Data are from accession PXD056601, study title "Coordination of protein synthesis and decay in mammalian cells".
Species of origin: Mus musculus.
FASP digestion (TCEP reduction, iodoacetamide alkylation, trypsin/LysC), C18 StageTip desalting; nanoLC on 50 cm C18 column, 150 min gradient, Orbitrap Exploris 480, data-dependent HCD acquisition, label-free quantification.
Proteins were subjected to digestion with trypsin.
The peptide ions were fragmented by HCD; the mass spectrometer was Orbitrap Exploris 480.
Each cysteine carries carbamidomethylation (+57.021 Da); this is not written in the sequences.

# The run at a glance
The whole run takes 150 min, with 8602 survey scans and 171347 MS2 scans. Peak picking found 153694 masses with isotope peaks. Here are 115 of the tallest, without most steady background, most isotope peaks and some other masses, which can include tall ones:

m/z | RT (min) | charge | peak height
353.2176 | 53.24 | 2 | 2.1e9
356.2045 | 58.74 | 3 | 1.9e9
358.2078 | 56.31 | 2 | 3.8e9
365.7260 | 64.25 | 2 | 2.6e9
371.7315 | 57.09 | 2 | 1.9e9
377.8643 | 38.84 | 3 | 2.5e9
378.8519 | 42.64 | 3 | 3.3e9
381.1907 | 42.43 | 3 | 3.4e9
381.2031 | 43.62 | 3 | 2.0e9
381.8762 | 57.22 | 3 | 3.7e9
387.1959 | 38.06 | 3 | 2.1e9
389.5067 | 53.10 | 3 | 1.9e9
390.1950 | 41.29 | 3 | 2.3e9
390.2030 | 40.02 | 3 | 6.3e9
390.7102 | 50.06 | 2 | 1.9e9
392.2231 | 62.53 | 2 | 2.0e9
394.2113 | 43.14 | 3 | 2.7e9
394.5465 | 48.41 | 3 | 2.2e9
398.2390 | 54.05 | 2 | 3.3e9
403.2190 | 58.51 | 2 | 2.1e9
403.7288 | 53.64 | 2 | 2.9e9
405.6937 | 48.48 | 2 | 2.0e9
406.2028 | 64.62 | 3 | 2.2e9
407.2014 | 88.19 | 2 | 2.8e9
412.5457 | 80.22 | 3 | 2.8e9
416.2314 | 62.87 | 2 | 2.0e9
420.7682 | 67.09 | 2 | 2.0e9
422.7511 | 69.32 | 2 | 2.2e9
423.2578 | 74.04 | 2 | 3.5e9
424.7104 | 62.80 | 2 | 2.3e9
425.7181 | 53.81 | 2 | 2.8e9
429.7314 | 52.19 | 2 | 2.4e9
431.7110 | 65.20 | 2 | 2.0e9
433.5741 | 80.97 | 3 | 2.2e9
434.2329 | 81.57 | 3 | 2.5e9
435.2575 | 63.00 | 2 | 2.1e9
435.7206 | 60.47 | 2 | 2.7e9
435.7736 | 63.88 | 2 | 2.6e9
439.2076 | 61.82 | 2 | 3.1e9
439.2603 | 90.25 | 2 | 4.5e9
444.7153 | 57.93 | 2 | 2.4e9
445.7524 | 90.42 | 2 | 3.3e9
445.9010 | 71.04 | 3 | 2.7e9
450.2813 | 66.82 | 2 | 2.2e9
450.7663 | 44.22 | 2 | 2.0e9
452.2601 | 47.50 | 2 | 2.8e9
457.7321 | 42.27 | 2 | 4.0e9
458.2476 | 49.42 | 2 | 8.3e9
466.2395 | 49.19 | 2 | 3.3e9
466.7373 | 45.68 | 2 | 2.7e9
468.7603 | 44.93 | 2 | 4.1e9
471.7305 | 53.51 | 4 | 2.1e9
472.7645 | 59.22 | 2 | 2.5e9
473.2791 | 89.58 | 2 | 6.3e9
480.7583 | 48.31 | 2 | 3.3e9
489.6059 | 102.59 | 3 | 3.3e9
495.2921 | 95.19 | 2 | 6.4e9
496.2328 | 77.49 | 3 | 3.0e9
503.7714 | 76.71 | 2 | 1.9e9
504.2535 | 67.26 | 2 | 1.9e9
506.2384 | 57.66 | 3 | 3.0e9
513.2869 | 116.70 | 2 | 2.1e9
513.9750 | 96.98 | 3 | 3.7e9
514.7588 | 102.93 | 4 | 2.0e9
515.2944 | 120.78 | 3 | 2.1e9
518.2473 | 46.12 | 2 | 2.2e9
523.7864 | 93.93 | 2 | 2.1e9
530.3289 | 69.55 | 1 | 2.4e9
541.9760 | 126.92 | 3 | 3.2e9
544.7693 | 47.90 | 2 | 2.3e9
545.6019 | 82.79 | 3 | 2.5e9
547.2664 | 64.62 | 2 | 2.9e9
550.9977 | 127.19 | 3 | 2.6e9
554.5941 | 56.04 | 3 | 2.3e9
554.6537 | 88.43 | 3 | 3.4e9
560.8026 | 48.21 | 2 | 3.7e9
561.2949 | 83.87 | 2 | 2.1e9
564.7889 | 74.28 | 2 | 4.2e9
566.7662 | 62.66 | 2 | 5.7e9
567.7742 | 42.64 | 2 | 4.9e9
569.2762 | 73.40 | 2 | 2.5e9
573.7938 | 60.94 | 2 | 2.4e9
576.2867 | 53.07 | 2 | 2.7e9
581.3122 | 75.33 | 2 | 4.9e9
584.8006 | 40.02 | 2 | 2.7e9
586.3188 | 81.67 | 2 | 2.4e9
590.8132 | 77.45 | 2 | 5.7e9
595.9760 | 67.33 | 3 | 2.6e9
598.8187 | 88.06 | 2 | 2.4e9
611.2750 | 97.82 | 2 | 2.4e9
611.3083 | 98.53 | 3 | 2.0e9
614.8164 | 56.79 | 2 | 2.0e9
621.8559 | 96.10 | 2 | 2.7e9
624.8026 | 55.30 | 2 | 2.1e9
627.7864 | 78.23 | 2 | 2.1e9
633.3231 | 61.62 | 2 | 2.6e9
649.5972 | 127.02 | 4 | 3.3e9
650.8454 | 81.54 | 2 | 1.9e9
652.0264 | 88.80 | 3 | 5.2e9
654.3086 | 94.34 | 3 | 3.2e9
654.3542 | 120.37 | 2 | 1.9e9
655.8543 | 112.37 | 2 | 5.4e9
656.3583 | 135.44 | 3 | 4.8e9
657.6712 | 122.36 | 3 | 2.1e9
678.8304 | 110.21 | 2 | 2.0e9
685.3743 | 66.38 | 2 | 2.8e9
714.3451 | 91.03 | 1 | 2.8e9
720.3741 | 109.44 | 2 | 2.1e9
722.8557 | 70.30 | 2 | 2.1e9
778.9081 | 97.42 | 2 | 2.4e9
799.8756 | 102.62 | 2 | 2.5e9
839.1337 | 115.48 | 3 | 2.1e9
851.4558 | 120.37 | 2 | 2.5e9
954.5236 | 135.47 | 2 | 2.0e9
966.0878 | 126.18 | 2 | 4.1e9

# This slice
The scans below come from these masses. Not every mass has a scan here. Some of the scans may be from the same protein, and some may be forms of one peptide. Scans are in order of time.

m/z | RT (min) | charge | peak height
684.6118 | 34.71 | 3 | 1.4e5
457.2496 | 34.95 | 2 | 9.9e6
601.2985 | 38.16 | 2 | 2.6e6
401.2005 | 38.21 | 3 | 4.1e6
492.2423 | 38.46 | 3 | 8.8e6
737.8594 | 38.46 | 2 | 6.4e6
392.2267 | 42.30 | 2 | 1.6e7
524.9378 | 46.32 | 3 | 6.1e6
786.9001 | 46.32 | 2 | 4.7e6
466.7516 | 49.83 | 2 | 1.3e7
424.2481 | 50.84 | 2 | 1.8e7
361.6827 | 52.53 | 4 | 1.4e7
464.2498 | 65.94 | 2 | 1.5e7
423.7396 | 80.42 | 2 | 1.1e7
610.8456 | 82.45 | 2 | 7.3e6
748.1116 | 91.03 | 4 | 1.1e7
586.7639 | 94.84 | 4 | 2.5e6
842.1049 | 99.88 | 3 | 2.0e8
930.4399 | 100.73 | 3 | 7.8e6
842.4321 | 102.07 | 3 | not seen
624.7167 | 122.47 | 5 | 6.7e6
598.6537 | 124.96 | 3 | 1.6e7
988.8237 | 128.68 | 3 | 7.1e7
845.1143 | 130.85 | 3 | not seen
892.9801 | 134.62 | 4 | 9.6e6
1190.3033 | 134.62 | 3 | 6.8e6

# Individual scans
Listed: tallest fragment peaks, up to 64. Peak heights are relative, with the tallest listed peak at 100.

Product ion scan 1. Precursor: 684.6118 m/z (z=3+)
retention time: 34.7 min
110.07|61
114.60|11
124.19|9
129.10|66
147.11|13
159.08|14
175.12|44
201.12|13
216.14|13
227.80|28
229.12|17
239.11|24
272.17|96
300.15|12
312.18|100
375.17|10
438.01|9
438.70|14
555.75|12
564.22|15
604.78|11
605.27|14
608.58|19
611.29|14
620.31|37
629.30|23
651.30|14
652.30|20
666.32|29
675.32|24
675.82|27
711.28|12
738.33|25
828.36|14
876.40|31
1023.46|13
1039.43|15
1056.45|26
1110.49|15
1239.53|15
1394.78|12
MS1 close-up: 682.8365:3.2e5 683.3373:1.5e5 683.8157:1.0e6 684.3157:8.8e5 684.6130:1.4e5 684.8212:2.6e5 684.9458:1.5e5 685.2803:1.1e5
Fragment assignments: nothing assigned
Call: unassigned

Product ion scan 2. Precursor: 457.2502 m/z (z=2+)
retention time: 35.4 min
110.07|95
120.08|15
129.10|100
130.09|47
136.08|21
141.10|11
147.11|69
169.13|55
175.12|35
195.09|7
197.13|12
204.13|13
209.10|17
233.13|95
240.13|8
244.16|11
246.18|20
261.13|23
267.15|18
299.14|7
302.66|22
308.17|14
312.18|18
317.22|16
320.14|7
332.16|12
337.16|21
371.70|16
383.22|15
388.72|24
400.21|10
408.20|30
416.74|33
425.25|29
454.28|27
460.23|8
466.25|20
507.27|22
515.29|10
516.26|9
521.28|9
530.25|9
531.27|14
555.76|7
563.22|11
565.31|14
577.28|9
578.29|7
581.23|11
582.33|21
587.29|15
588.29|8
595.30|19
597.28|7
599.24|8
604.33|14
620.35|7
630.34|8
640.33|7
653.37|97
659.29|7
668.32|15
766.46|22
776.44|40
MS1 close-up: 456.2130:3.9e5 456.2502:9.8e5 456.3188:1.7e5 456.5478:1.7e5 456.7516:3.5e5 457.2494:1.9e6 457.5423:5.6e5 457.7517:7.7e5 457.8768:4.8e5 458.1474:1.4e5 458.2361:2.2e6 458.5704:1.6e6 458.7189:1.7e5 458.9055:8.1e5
Fragment assignments:
110.07 → imm(H)
129.10 → y1-H2O
130.09 → y1-NH3
147.11 → y1
197.13 → b2-CH4SO
209.10 → int. HA
233.13 → a2
246.18 → y2
261.13 → b2
299.14 → b5^2
308.17 → int. HAV
317.22 → y3
332.16 → b3
337.16 → int. AQH
408.20 → int. AQHA
425.25 → parent-CH4SO^2
454.28 → y4
565.31 → y5-NH3
582.33 → y5
597.28 → b5
653.37 → y6
668.32 → b6
766.46 → y7
Call: M(+15.99)LAQHAVK [0.99]
From: Dolichyl-diphosphooligosaccharide--protein glycosyltransferase subunit 2 (Rpn2, Q9DBG6)

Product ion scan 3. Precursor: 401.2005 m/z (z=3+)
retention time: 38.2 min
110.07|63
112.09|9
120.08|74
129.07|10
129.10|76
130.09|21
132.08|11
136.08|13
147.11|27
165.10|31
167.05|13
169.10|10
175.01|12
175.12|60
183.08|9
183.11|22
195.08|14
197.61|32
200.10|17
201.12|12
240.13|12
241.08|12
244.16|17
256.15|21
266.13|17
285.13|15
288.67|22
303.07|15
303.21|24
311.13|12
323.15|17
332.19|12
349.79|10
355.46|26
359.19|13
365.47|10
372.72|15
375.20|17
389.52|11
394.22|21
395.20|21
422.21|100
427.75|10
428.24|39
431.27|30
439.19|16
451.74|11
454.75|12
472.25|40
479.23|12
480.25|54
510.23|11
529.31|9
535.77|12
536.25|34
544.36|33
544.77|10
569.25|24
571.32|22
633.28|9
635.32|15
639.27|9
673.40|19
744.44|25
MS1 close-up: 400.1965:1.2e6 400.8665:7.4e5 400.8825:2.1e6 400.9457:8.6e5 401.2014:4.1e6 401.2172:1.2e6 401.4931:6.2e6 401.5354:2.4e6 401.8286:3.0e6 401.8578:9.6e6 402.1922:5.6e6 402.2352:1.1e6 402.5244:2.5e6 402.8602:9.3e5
Fragment assignments:
112.09 → imm(R-NH3)
175.12 → y1
375.20 → y3
395.20 → y6^2
451.74 → y7^2
480.25 → y8^2
535.77 → y9-NH3^2
633.28 → y5
Call: NQGLREEAER [0.90]
From: Huntingtin-interacting protein 1-related protein (Hip1r, Q9JKY5)

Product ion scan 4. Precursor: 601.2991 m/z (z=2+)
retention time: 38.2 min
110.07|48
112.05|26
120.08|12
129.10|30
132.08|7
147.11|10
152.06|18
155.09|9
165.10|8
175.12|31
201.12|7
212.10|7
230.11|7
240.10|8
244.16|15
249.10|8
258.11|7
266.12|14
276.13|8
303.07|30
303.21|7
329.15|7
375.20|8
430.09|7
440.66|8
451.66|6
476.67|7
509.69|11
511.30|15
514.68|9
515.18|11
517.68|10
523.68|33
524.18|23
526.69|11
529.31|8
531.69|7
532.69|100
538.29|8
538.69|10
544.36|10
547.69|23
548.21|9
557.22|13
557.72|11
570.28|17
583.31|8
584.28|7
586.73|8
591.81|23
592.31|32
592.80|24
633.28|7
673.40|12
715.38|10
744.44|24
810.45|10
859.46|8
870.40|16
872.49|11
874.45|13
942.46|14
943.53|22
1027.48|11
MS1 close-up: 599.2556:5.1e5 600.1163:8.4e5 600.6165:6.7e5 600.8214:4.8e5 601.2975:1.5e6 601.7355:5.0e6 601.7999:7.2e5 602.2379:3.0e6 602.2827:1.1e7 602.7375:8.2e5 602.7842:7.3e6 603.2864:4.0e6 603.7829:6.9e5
Same neutral mass as scan 3, at another charge and at about the same time. The peaks in common include that scan's y1, y3 and y5.
Fragment assignments:
175.12 → y1
375.20 → y3
592.80 → parent-NH3^2
633.28 → y5
942.46 → y8-NH3
1027.48 → b9
Call: NQGLREEAER [0.90]
From: Huntingtin-interacting protein 1-related protein (Hip1r, Q9JKY5)
Probably co-isolated: QEAQAELQKR/2 at m/z 600.82, with b2 258.11, y2 303.21, b3 329.15, y4 544.36, y5 673.40, y6 744.44, y7 872.49

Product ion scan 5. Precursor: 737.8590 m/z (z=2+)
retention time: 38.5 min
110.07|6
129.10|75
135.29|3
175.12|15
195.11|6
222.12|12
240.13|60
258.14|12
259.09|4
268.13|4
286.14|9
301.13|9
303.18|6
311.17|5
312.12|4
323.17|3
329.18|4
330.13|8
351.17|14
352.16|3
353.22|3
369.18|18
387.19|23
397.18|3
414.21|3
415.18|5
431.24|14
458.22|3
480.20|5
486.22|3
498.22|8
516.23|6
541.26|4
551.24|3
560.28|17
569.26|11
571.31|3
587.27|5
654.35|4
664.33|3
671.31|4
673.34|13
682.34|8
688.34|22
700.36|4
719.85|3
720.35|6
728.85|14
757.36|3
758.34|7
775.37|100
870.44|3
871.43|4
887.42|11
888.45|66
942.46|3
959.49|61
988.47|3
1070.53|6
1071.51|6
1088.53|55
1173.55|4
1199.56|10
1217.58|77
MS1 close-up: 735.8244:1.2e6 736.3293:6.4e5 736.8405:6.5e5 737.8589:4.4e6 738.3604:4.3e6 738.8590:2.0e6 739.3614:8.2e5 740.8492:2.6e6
Fragment assignments:
175.12 → y1
240.13 → b2-H2O
258.14 → b2
259.09 → int. EE
303.18 → y2
311.17 → int. LSQ-H2O
312.12 → int. EEA-H2O
329.18 → int. LSQ
330.13 → int. EEA
369.18 → b3-H2O
387.19 → b3
414.21 → y3-NH3
431.24 → y3
458.22 → b8^2
498.22 → b4-H2O
516.23 → b4
560.28 → y4
569.26 → b5-H2O
587.27 → b5
664.33 → y11-H2O^2
671.31 → y5-NH3
673.34 → y11^2
682.34 → b6-H2O
688.34 → y5
700.36 → b6
728.85 → parent-H2O^2
757.36 → y6-H2O
758.34 → y6-NH3
775.37 → y6
870.44 → y7-H2O
871.43 → y7-NH3
888.45 → y7
942.46 → y8-NH3
959.49 → y8
1070.53 → y9-H2O
1071.51 → y9-NH3
1088.53 → y9
1199.56 → y10-H2O
1217.58 → y10
Call: EKEEALSQEQQR [0.99]
From: Huntingtin-interacting protein 1-related protein (Hip1r, Q9JKY5)

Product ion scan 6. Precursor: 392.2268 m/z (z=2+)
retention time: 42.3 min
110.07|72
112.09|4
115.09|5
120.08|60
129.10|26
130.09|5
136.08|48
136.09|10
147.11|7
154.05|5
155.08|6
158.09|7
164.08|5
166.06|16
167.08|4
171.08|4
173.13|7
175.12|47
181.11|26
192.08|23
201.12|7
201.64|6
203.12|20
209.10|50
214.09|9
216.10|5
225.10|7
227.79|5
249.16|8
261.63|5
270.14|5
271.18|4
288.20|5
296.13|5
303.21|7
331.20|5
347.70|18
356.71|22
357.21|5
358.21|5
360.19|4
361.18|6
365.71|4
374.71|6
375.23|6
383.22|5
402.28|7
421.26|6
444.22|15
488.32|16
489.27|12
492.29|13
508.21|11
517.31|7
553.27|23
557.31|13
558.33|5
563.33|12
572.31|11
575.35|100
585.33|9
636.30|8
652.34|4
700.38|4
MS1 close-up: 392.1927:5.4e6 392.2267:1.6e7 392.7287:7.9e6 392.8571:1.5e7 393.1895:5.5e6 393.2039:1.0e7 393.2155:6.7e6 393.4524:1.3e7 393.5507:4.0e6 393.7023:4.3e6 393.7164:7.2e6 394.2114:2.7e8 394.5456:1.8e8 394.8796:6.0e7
Fragment assignments:
110.07 → imm(H)
112.09 → imm(R-NH3)
158.09 → y1-NH3
173.13 → int. SL-CO
175.12 → y1
181.11 → a2
201.12 → int. SL
209.10 → b2
225.10 → int. HS
271.18 → y2-NH3
288.20 → y2
296.13 → b3
347.70 → y6-H2O^2
356.71 → y6^2
358.21 → y3-NH3
375.23 → y3
383.22 → parent-H2O^2
488.32 → y4
575.35 → y5
Call: AHSLSIR [0.98]
From: Lymphocyte antigen 75 (Ly75, Q60767)

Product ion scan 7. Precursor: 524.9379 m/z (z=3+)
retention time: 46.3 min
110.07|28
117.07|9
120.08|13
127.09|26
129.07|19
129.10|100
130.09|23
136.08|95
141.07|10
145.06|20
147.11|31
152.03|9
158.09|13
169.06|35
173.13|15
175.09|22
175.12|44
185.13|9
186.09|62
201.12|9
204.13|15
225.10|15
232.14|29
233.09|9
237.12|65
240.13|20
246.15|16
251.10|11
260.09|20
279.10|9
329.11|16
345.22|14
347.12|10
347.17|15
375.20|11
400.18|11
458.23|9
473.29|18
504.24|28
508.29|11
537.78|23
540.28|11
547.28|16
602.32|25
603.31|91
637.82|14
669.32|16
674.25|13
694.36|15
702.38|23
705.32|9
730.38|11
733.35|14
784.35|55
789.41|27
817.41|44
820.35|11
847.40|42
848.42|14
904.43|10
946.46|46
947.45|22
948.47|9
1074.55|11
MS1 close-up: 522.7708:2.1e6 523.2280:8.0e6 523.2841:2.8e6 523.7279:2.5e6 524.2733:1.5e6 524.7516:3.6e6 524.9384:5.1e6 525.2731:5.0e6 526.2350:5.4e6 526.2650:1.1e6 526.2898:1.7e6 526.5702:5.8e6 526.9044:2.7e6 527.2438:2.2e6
Fragment assignments:
158.09 → a2
169.06 → b2-NH3
175.12 → y1
186.09 → b2
345.22 → y3
537.78 → y9^2
602.32 → y5
637.82 → y11^2
694.36 → y12^2
730.38 → y6
817.41 → y7
946.46 → y8
1074.55 → y9
Call: GQLAEKESQEQGLR [0.99]
From: Huntingtin-interacting protein 1-related protein (Hip1r, Q9JKY5)
Probably co-isolated: SGDSVVEEAR/2 at m/z 524.75, with b2 145.06, y2 246.15, b3 260.09, b4 347.12, y3 375.20, y4 504.24, y5 603.31, y6 702.38, y7 789.41, y8 904.43

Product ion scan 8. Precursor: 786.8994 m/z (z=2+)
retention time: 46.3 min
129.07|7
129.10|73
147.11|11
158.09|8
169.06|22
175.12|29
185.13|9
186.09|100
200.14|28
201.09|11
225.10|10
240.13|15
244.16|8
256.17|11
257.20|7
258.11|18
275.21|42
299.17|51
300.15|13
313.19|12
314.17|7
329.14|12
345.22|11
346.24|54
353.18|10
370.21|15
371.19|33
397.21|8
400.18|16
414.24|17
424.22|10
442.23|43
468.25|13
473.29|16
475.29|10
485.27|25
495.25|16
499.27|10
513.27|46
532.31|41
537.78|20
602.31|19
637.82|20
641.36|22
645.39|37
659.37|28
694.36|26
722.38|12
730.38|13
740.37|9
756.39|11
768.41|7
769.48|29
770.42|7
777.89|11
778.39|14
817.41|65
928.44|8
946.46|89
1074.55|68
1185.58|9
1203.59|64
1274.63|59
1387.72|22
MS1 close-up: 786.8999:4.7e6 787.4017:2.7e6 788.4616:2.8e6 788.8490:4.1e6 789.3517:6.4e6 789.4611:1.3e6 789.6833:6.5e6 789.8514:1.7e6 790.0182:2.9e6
The same neutral mass as scan 7, at another charge and at about the same time. Shared peaks include that scan's y3, y6, y7, y8, y9, y9^2, y11^2 and y12^2.
Fragment assignments:
158.09 → a2
169.06 → b2-NH3
175.12 → y1
185.13 → int. LA
186.09 → b2
201.09 → int. AE
258.11 → int. QE
299.17 → b3
313.19 → int. QLA
314.17 → int. LAE
345.22 → y3
353.18 → b4-NH3
370.21 → b4
442.23 → int. QLAE
537.78 → y9^2
637.82 → y11^2
694.36 → y12^2
730.38 → y6
756.39 → b7
777.89 → parent-H2O^2
778.39 → parent-NH3^2
817.41 → y7
928.44 → y8-H2O
946.46 → y8
1074.55 → y9
1185.58 → y10-H2O
1203.59 → y10
1274.63 → y11
1387.72 → y12
Call: GQLAEKESQEQGLR [0.99]
From: Huntingtin-interacting protein 1-related protein (Hip1r, Q9JKY5)

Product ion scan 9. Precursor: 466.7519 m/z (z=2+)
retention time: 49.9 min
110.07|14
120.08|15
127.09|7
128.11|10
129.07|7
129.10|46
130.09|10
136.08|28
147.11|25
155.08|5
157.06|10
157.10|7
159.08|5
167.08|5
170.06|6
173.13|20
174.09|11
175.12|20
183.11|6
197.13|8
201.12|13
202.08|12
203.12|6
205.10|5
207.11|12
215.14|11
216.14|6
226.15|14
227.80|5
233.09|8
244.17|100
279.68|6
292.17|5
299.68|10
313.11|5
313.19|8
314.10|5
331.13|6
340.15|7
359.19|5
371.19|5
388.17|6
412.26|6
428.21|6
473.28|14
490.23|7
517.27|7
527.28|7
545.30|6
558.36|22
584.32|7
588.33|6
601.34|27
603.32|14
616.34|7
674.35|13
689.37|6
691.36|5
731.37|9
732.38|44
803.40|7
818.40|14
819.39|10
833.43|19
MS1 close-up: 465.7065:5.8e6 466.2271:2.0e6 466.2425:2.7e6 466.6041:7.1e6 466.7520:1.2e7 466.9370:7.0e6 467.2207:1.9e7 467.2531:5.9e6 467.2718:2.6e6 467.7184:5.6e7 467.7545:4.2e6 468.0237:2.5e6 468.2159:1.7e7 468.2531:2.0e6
Fragment assignments:
173.13 → a2
175.12 → y1
183.11 → b2-H2O
201.12 → b2
388.17 → int. MQQ
473.28 → y4
584.32 → y5-NH3
601.34 → y5
732.38 → y6
833.43 → y7
Call: VTMQQVAR [0.99]
From: Calcium uptake protein 1, mitochondrial (Micu1, Q8VCX5)
Probably co-isolated: NSELMDPK/2 at m/z 467.22, with y1 147.11, b2 202.08, y2 244.17, b3 331.13, y3 359.19, y4 490.23, y5 603.32, y7 819.39

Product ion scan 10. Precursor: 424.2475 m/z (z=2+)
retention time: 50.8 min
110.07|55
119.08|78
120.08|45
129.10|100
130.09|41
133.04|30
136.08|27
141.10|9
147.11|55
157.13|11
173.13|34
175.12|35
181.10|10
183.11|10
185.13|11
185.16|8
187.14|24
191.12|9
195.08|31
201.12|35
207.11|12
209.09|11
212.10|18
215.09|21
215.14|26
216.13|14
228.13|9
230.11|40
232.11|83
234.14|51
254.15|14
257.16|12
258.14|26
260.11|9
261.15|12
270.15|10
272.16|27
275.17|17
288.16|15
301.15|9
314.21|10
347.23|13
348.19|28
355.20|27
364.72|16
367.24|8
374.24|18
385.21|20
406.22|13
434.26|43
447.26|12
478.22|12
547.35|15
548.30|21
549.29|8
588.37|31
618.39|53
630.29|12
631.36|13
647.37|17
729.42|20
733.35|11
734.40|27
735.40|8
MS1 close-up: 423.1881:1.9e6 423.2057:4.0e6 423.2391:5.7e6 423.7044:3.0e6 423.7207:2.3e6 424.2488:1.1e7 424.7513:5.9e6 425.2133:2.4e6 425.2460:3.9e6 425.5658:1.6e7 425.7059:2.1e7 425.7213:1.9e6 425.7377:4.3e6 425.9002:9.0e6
Fragment assignments:
129.10 → y1-H2O
130.09 → y1-NH3
147.11 → y1
212.10 → b2-H2O
216.13 → y2-H2O
230.11 → b2
234.14 → y2
254.15 → int. AIS-H2O
270.15 → int. SIS-H2O
272.16 → int. AIS
288.16 → int. SIS
301.15 → b3
314.21 → int. ISI
347.23 → y3
364.72 → y7-H2O^2
434.26 → y4
547.35 → y5
618.39 → y6
729.42 → y7-NH3
Call: TQAISISK [0.95]
From: Huntingtin-interacting protein 1-related protein (Hip1r, Q9JKY5)

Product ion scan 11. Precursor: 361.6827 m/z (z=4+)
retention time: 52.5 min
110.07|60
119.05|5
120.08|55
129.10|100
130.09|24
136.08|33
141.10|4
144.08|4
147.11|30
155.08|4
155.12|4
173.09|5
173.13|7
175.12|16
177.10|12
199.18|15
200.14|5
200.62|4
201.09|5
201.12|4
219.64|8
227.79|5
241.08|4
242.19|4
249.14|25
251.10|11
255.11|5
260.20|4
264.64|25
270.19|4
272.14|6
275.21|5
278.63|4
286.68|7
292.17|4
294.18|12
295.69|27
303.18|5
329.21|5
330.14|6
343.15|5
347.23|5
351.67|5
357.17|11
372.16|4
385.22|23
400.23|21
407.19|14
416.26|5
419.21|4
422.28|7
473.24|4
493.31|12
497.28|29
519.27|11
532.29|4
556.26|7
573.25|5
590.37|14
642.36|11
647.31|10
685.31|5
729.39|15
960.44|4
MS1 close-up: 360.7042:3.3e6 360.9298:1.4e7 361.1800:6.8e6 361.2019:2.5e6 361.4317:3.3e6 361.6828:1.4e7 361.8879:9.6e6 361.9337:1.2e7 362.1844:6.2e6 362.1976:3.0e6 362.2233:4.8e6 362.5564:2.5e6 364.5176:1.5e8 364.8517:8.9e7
Fragment assignments:
110.07 → imm(H)
120.08 → imm(F)
129.10 → y1-H2O
130.09 → y1-NH3
147.11 → y1
242.19 → y2-H2O
255.11 → b2-NH3
260.20 → y2
272.14 → b2
278.63 → b4^2
343.15 → b5^2
347.23 → y3
407.19 → b6^2
419.21 → b3
556.26 → b4
685.31 → b5
960.44 → b7
Call: DRFHEQFHSLK [0.99]
From: Huntingtin-interacting protein 1-related protein (Hip1r, Q9JKY5)

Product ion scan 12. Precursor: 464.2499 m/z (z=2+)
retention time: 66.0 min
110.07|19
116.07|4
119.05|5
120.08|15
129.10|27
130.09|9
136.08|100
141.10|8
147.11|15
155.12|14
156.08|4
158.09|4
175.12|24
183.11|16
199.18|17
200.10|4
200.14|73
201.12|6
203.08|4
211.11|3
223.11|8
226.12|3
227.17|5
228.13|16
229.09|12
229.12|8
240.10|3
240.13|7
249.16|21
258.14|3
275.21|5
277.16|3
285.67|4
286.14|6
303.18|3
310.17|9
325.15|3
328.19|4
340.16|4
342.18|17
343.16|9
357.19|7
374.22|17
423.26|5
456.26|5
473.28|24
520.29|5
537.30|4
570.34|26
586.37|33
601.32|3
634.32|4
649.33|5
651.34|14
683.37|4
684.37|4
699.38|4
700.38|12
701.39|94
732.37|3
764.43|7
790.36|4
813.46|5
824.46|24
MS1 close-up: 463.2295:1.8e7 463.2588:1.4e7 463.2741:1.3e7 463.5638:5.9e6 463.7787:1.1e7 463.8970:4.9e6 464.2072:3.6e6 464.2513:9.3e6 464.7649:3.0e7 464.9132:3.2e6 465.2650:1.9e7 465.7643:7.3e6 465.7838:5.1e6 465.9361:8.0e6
Fragment assignments:
129.10 → y1-H2O
130.09 → y1-NH3
136.08 → imm(Y)
147.11 → y1
249.16 → a2
277.16 → b2
310.17 → y2
342.18 → int. LNN
423.26 → y3
537.30 → y4
634.32 → y5-NH3
651.34 → y5
764.43 → y6
Call: YLNNLYK [0.99]
From: Lymphocyte antigen 75 (Ly75, Q60767)

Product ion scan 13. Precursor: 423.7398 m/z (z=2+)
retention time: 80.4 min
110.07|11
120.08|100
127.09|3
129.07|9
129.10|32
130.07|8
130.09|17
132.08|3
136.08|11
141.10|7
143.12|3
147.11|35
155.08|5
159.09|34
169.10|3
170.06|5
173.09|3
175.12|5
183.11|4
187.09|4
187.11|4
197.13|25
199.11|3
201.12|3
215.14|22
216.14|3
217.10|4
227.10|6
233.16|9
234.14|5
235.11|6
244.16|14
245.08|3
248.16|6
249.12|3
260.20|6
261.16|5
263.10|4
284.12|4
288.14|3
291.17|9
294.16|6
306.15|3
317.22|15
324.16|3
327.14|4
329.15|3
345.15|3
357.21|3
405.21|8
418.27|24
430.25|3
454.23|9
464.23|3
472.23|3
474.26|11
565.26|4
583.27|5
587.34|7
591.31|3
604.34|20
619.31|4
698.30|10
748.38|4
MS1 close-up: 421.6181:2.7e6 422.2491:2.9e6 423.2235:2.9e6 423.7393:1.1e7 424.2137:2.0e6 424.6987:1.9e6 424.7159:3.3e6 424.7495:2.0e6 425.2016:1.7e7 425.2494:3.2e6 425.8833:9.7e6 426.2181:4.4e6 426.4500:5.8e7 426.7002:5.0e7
Fragment assignments:
129.10 → y1-H2O
130.09 → y1-NH3
147.11 → y1
159.09 → imm(W)
201.12 → y4-NH3^2
215.14 → a2
260.20 → y2
294.16 → y5-NH3^2
317.22 → y3
327.14 → int. WTG-H2O
345.15 → int. WTG
418.27 → y4
604.34 → y5
Call: EIWTGLK [0.98]
From: Lymphocyte antigen 75 (Ly75, Q60767) (or a close relative)

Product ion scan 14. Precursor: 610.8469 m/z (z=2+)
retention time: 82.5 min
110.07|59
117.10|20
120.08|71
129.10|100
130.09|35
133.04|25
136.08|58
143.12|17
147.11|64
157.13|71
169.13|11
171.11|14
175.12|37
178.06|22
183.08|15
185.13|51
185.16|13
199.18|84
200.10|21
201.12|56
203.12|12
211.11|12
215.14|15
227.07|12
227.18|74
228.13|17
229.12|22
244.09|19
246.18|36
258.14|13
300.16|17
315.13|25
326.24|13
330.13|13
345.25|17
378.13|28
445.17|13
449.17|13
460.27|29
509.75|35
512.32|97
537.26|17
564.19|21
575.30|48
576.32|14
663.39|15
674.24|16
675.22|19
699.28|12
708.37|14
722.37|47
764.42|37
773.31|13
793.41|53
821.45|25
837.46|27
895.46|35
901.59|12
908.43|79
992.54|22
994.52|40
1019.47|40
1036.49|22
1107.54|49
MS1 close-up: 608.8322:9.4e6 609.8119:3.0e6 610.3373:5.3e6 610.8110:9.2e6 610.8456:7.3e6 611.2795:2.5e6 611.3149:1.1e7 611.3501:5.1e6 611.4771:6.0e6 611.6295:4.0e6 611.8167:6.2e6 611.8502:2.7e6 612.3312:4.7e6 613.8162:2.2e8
Fragment assignments:
129.10 → y1-H2O
130.09 → y1-NH3
147.11 → y1
199.18 → a2
227.18 → b2
258.14 → y2-NH3
326.24 → b3
764.42 → y7
895.46 → y8
994.52 → y9
Call: LLVMTSTSLQK [0.99]
From: Huntingtin-interacting protein 1-related protein (Hip1r, Q9JKY5)
Probably co-isolated: IAQDAFDDVVK/2 at m/z 610.81, with b2 185.13, y2 246.18, y3 345.25, y5 575.30, y6 722.37, y7 793.41, y8 908.43, y9 1036.49, y10 1107.54

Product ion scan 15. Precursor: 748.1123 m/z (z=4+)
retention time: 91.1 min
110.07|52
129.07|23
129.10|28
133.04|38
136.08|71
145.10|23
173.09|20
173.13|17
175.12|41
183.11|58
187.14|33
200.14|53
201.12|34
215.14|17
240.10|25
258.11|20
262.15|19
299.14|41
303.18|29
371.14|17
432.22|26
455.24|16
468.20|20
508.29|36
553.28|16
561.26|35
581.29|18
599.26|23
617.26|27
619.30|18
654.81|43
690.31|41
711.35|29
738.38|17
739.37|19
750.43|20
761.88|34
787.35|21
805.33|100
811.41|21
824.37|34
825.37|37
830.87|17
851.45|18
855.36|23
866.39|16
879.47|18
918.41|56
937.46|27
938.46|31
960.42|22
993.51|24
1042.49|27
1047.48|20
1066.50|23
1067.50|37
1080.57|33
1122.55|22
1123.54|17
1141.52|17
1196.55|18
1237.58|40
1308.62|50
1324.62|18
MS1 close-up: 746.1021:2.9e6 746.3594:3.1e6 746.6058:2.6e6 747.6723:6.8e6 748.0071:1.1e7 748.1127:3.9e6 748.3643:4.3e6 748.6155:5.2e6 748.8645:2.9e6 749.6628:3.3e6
Fragment assignments:
110.07 → imm(H)
133.04 → imm(C(cam))
175.12 → y1
200.14 → a2
262.15 → y2
371.14 → b3-NH3
508.29 → y4
619.30 → y10^2
654.81 → y11^2
711.35 → y12^2
750.43 → y6
761.88 → y13^2
811.41 → y14^2
855.36 → b7-H2O
879.47 → y7
993.51 → y8
1047.48 → b19-NH3^2
1122.55 → y9
1237.58 → y10
1308.62 → y11
Call: QVCQELDHSATVVTIADENENKFVSR [0.90]
From: Lymphocyte antigen 75 (Ly75, Q60767)

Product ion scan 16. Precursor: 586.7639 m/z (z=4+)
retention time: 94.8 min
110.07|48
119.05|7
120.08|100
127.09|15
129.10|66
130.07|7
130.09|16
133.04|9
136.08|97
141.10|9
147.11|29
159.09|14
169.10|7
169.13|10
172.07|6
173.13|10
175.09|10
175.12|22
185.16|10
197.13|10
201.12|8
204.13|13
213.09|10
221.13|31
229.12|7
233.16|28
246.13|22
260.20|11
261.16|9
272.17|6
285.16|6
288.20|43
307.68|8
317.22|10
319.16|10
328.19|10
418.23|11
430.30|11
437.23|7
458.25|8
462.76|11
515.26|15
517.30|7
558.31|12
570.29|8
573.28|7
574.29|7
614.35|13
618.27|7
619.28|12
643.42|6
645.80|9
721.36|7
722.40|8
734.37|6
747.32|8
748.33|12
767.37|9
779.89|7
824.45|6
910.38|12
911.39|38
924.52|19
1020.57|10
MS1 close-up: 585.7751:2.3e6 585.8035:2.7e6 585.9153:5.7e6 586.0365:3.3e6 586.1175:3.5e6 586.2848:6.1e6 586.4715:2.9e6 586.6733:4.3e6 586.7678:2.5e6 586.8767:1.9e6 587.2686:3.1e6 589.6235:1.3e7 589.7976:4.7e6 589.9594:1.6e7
Fragment assignments:
110.07 → imm(H)
120.08 → imm(F)
129.10 → y1-H2O
130.09 → y1-NH3
133.04 → imm(C(cam))
147.11 → y1
159.09 → imm(W)
201.12 → y2-NH3
272.17 → a2
437.23 → b3
573.28 → y5
574.29 → b4
721.36 → b5
Call: LWHHFPMTFGDECLHMSAK [0.90]
From: Lymphocyte antigen 75 (Ly75, Q60767)

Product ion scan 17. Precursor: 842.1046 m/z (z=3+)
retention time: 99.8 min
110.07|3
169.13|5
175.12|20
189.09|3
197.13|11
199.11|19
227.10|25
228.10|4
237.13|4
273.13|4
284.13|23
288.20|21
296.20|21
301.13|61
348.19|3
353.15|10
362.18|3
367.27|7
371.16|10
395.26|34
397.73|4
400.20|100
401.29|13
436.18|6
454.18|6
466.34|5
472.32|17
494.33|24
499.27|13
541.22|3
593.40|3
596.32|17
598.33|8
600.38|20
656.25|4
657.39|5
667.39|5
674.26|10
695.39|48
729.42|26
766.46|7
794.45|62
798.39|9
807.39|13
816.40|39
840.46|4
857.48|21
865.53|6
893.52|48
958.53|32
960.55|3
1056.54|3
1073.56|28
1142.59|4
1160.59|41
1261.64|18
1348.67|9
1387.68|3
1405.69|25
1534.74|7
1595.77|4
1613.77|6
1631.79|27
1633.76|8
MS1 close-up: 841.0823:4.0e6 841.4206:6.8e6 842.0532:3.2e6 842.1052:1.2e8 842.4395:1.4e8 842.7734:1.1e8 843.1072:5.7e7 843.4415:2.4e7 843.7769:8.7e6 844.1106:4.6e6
Fragment assignments:
110.07 → imm(H)
169.13 → int. VP-CO
175.12 → y1
189.09 → int. ST
197.13 → int. VP
199.11 → int. PE-CO
227.10 → int. PE
237.13 → int. HV
273.13 → a2
288.20 → y2
296.20 → int. VPV
301.13 → b2
348.19 → b6^2
371.16 → int. PEGS
395.26 → int. VPVV
397.73 → b7^2
400.20 → b3
401.29 → y3
472.32 → y4
494.33 → int. PVVVV
596.32 → b5
600.38 → y5
667.39 → a6
695.39 → b6
729.42 → y6
766.46 → a7
794.45 → b7
807.39 → y15-H2O^2
816.40 → y15^2
840.46 → y7-NH3
857.48 → y7
865.53 → a8
893.52 → b8
958.53 → y8
1056.54 → y9-NH3
1073.56 → y9
1142.59 → y10-H2O
1160.59 → y10
1261.64 → y11
1348.67 → y12
1387.68 → y13-H2O
1405.69 → y13
1534.74 → y14
1613.77 → y15-H2O
1631.79 → y15
Call: YHVPVVVVPEGSTSDTQEQAILR [0.99]
From: Dolichyl-diphosphooligosaccharide--protein glycosyltransferase subunit 2 (Rpn2, Q9DBG6)

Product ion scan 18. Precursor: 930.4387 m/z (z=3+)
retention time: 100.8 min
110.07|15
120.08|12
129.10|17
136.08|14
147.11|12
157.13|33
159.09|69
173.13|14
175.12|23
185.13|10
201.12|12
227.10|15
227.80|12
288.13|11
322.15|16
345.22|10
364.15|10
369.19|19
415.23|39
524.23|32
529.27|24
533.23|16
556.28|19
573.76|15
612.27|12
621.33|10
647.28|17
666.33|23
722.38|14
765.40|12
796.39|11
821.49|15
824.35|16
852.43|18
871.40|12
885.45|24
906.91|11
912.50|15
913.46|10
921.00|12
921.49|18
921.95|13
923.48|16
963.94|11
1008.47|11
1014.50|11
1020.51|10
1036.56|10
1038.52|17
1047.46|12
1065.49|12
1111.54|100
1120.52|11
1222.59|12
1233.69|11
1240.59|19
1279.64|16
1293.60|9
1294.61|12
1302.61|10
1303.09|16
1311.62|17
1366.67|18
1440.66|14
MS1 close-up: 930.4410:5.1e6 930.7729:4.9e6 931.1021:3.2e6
Fragment assignments:
110.07 → imm(H)
129.10 → y1-H2O
136.08 → imm(Y)
147.11 → y1
159.09 → imm(W)
173.13 → a2
201.12 → b2
364.15 → int. YEA
369.19 → b3-H2O
415.23 → y4
529.27 → y5
666.33 → y6
765.40 → y7
852.43 → y8
871.40 → y17^2
906.91 → y18^2
923.48 → y9
963.94 → y19^2
1036.56 → y10
1120.52 → y22^2
1222.59 → y12
1279.64 → y13
1293.60 → b24^2
1366.67 → y14
Call: VTWYEALNACSQSGGELASVHNPNGK [0.99]
From: Lymphocyte antigen 75 (Ly75, Q60767)

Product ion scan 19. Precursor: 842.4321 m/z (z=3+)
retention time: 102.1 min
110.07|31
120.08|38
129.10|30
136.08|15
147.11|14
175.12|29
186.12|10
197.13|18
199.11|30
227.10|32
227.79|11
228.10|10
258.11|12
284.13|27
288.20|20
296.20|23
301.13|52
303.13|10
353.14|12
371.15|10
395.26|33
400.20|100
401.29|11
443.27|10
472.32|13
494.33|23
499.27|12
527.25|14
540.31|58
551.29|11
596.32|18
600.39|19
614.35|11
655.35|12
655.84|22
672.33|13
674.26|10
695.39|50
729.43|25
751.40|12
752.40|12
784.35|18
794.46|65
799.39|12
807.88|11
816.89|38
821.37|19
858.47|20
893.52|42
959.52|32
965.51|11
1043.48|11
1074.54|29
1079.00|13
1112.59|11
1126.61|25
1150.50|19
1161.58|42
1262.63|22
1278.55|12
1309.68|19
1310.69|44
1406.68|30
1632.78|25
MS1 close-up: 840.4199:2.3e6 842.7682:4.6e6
Against scan 17, this peptide measures about 0.98 Da heavier. Shared peaks include scan 17's b7, b8, y1, y2, y3, y4, y5 and y6. Moved by the same mass: scan 17's y7 to 858.47, y8 to 959.52, y9 to 1074.54, y10 to 1161.58, y11 to 1262.63.
Fragment assignments:
110.07 → imm(H)
136.08 → imm(Y)
175.12 → y1
197.13 → int. VP
199.11 → int. PE-CO
227.10 → int. PE
258.11 → int. EQ
284.13 → int. PEG
288.20 → y2
296.20 → int. VPV
301.13 → b2
395.26 → int. VPVV
400.20 → b3
401.29 → y3
472.32 → y4
494.33 → int. PVVVV
596.32 → b5
600.39 → y5
695.39 → b6
729.43 → y6
794.46 → b7
807.88 → y15-H2O^2
816.89 → y15^2
858.47 → y7
893.52 → b8
959.52 → y8
1074.54 → y9
1161.58 → y10
1262.63 → y11
1406.68 → y13
1632.78 → y15
Call: YHVPVVVVPEGSTSDTQ(+0.98)EQAILR [0.99]
From: Dolichyl-diphosphooligosaccharide--protein glycosyltransferase subunit 2 (Rpn2, Q9DBG6)

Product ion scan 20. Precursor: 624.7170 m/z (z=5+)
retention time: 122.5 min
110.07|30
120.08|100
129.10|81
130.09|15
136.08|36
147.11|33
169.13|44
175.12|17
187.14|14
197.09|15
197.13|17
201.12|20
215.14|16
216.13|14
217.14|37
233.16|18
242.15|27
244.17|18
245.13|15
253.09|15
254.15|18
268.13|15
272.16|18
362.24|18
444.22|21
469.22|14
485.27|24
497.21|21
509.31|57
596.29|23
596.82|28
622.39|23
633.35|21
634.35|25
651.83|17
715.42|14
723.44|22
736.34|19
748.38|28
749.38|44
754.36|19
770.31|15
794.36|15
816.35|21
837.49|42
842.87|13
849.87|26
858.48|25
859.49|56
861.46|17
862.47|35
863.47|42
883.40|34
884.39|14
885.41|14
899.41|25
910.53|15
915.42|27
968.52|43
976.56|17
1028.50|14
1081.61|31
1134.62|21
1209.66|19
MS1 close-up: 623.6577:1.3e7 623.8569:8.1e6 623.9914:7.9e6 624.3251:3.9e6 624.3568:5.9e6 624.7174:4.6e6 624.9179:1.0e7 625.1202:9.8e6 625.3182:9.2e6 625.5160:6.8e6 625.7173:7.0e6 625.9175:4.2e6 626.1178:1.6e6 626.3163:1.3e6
Fragment assignments:
110.07 → imm(H)
120.08 → imm(F)
129.10 → y1-H2O
130.09 → y1-NH3
147.11 → y1
187.14 → int. TI-CO
197.13 → int. TI-H2O
215.14 → int. TI
216.13 → int. SK
217.14 → a2
242.15 → int. IQ
245.13 → b2
253.09 → int. DH
362.24 → y3
469.22 → a4
497.21 → b4
509.31 → y4
596.29 → b5
596.82 → y10-NH3^2
622.39 → y5
723.44 → y6
736.34 → b7-H2O
754.36 → b7
837.49 → y7
849.87 → b15^2
883.40 → b8
899.41 → b16^2
968.52 → y8
1081.61 → y9
1209.66 → y10
Call: LMDHVGTEPSMKEDQVIQLMNTIFSKK [0.99]
From: Dolichyl-diphosphooligosaccharide--protein glycosyltransferase subunit 2 (Rpn2, Q9DBG6)

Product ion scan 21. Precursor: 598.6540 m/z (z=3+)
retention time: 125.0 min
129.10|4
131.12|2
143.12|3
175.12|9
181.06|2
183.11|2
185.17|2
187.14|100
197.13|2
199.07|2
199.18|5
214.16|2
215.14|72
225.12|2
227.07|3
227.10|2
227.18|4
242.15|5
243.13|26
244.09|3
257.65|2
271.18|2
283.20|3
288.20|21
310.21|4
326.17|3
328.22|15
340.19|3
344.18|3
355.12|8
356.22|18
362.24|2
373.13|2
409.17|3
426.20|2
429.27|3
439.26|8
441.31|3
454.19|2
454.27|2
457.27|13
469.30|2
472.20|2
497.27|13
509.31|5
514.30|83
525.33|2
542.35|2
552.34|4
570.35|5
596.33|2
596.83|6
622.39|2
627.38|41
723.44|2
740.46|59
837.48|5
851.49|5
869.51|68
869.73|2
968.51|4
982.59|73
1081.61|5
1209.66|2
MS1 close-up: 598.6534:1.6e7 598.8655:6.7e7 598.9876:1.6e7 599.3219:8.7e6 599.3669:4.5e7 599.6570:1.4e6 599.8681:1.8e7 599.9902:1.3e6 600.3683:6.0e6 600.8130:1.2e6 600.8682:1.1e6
Compared with scan 20, the neutral mass is about 1325.61 Da lighter. Recurring here: that scan's y3, y4, y5, y6, y7, y8, y9 and y10.
Fragment assignments:
129.10 → y1-H2O
227.07 → b2-H2O
355.12 → b3-H2O
362.24 → y3
373.13 → b3
454.19 → b4-H2O
472.20 → b4
509.31 → y4
596.33 → y10-H2O^2
596.83 → y10-NH3^2
622.39 → y5
723.44 → y6
837.48 → y7
968.51 → y8
1081.61 → y9
1209.66 → y10
Call: EDQVIQLMNTIFSKK [0.90]
From: Dolichyl-diphosphooligosaccharide--protein glycosyltransferase subunit 2 (Rpn2, Q9DBG6)
Probably co-isolated: TLLELIPELR/2 at m/z 598.87, with y1 175.12, b2 215.14, y2 288.20, b3 328.22, b4 457.27, y4 514.30, b5 570.35, y5 627.38, y6 740.46, y7 869.51, y8 982.59

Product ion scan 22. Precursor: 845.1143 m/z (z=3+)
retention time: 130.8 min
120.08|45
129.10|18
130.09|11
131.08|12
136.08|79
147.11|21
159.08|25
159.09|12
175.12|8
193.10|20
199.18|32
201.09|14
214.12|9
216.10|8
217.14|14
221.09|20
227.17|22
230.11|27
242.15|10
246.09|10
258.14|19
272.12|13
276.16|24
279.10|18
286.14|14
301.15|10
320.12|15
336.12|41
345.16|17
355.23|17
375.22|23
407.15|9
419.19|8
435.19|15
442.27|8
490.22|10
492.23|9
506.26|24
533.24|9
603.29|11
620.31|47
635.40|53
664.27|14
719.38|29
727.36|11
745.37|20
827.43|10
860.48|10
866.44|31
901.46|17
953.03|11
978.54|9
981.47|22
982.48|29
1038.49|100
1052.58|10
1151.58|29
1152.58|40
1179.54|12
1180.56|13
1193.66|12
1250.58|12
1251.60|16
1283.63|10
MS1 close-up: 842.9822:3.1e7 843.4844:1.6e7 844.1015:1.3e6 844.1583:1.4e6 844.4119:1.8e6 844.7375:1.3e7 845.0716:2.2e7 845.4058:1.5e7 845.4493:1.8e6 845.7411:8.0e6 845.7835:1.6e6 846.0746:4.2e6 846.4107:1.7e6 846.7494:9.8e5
Fragment assignments:
131.08 → a2
159.08 → b2
175.12 → y1
214.12 → int. AAA
230.11 → b3
258.14 → int. AVS
272.12 → int. AAE
286.14 → int. DAV
301.15 → b4
635.40 → y5
860.48 → y15^2
978.54 → y8
1052.58 → y19^2
1193.66 → y10
Call: SAAAEAEAILQDAVSKLDDPLHLR [0.90]
From: Huntingtin-interacting protein 1-related protein (Hip1r, Q9JKY5)
Probably co-isolated: ILQSSSEVGYDAMLGDFVNMVEK/3 at m/z 844.73, with y1 147.11, b2 227.17, y2 276.16, b3 355.23, y3 375.22, b4 442.27, y4 506.26, y5 620.31, y6 719.38, b7 745.37, y7 866.44, b9 901.46, y8 981.47, y9 1038.49, y10 1151.58, b12 1250.58

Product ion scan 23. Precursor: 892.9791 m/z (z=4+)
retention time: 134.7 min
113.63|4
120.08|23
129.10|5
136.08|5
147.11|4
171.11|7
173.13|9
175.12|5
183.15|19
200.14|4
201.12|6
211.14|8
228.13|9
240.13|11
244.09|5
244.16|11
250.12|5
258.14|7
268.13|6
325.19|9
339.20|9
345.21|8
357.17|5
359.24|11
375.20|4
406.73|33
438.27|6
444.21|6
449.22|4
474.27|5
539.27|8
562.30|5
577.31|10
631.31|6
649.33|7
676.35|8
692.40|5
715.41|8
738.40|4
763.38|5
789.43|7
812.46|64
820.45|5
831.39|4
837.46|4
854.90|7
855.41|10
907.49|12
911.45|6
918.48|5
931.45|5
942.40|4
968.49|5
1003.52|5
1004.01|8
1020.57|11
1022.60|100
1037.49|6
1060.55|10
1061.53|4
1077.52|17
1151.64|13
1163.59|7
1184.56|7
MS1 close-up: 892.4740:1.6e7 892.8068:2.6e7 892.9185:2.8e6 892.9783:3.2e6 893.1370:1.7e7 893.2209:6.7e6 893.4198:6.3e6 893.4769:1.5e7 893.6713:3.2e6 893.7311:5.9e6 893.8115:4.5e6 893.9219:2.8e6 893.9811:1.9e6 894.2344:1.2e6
Fragment assignments:
120.08 → imm(F)
129.10 → y1-H2O
147.11 → y1
244.16 → y2
325.19 → b3
345.21 → y3
438.27 → b4
474.27 → y4-H2O
692.40 → y6
738.40 → b6
820.45 → y7
837.46 → b7
907.49 → y8
1020.57 → y9
Call: NPILWNVADVVIKFPEEEAPSTVLSQSLFTPK [0.90]
From: Dolichyl-diphosphooligosaccharide--protein glycosyltransferase subunit 2 (Rpn2, Q9DBG6)
Probably co-isolated: VASVYESPGFFLNLEPIPGALDALR/3 at m/z 892.47, with b2 171.11, y1 175.12, b3 258.14, y3 359.24, y7 715.41, y8 812.46, y10 1022.60, b10 1037.49, y11 1151.64, b11 1184.56

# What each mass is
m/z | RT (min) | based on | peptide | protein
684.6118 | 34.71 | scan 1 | not assigned | -
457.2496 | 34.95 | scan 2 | M(+15.99)LAQHAVK | Rpn2
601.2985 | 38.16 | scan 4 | NQGLREEAER | Hip1r
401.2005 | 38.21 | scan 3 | NQGLREEAER | Hip1r
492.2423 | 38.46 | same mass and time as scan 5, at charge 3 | EKEEALSQEQQR | Hip1r
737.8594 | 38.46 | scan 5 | EKEEALSQEQQR | Hip1r
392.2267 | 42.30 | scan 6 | AHSLSIR | Ly75
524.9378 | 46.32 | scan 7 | GQLAEKESQEQGLR | Hip1r
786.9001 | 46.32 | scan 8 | GQLAEKESQEQGLR | Hip1r
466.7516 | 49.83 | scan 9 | VTMQQVAR | Micu1
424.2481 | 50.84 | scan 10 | TQAISISK | Hip1r
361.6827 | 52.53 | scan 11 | DRFHEQFHSLK | Hip1r
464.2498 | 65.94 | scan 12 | YLNNLYK | Ly75
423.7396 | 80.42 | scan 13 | EIWTGLK | Ly75 (or a close relative)
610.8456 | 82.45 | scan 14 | LLVMTSTSLQK | Hip1r
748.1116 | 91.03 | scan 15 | QVCQELDHSATVVTIADENENKFVSR | Ly75
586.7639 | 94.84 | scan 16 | LWHHFPMTFGDECLHMSAK | Ly75
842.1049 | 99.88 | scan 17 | YHVPVVVVPEGSTSDTQEQAILR | Rpn2
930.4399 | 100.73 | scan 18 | VTWYEALNACSQSGGELASVHNPNGK | Ly75
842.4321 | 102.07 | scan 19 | YHVPVVVVPEGSTSDTQ(+0.98)EQAILR | Rpn2
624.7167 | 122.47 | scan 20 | LMDHVGTEPSMKEDQVIQLMNTIFSKK | Rpn2
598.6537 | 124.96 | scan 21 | EDQVIQLMNTIFSKK | Rpn2
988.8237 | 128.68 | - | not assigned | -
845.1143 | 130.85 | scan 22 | SAAAEAEAILQDAVSKLDDPLHLR | Hip1r
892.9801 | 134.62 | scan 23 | NPILWNVADVVIKFPEEEAPSTVLSQSLFTPK | Rpn2
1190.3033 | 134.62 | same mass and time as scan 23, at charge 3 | NPILWNVADVVIKFPEEEAPSTVLSQSLFTPK | Rpn2

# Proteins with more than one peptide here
- Scans 2, 17, 19, 20, 21 and 23: 5 peptides of Dolichyl-diphosphooligosaccharide--protein glycosyltransferase subunit 2 (Rpn2, Q9DBG6). These scans cover residues 218-244, 267-289, 492-523 and 620-627 of its 631 residues.
- Scans 3, 4, 5, 7, 8, 10, 11, 14 and 22: 7 peptides of Huntingtin-interacting protein 1-related protein (Hip1r, Q9JKY5). These scans cover residues 30-37, 251-261, 429-438, 579-590, 600-613, 626-649 and 836-846 of its 1068 residues.
- Scans 6, 12, 13, 15, 16 and 18: 6 peptides of Lymphocyte antigen 75 (Ly75, Q60767). These scans cover residues 420-426, 893-911, 1111-1117, 1285-1291, 1414-1439 and 1562-1587 of its 1723 residues. 1 of the peptides could also come from a close relative.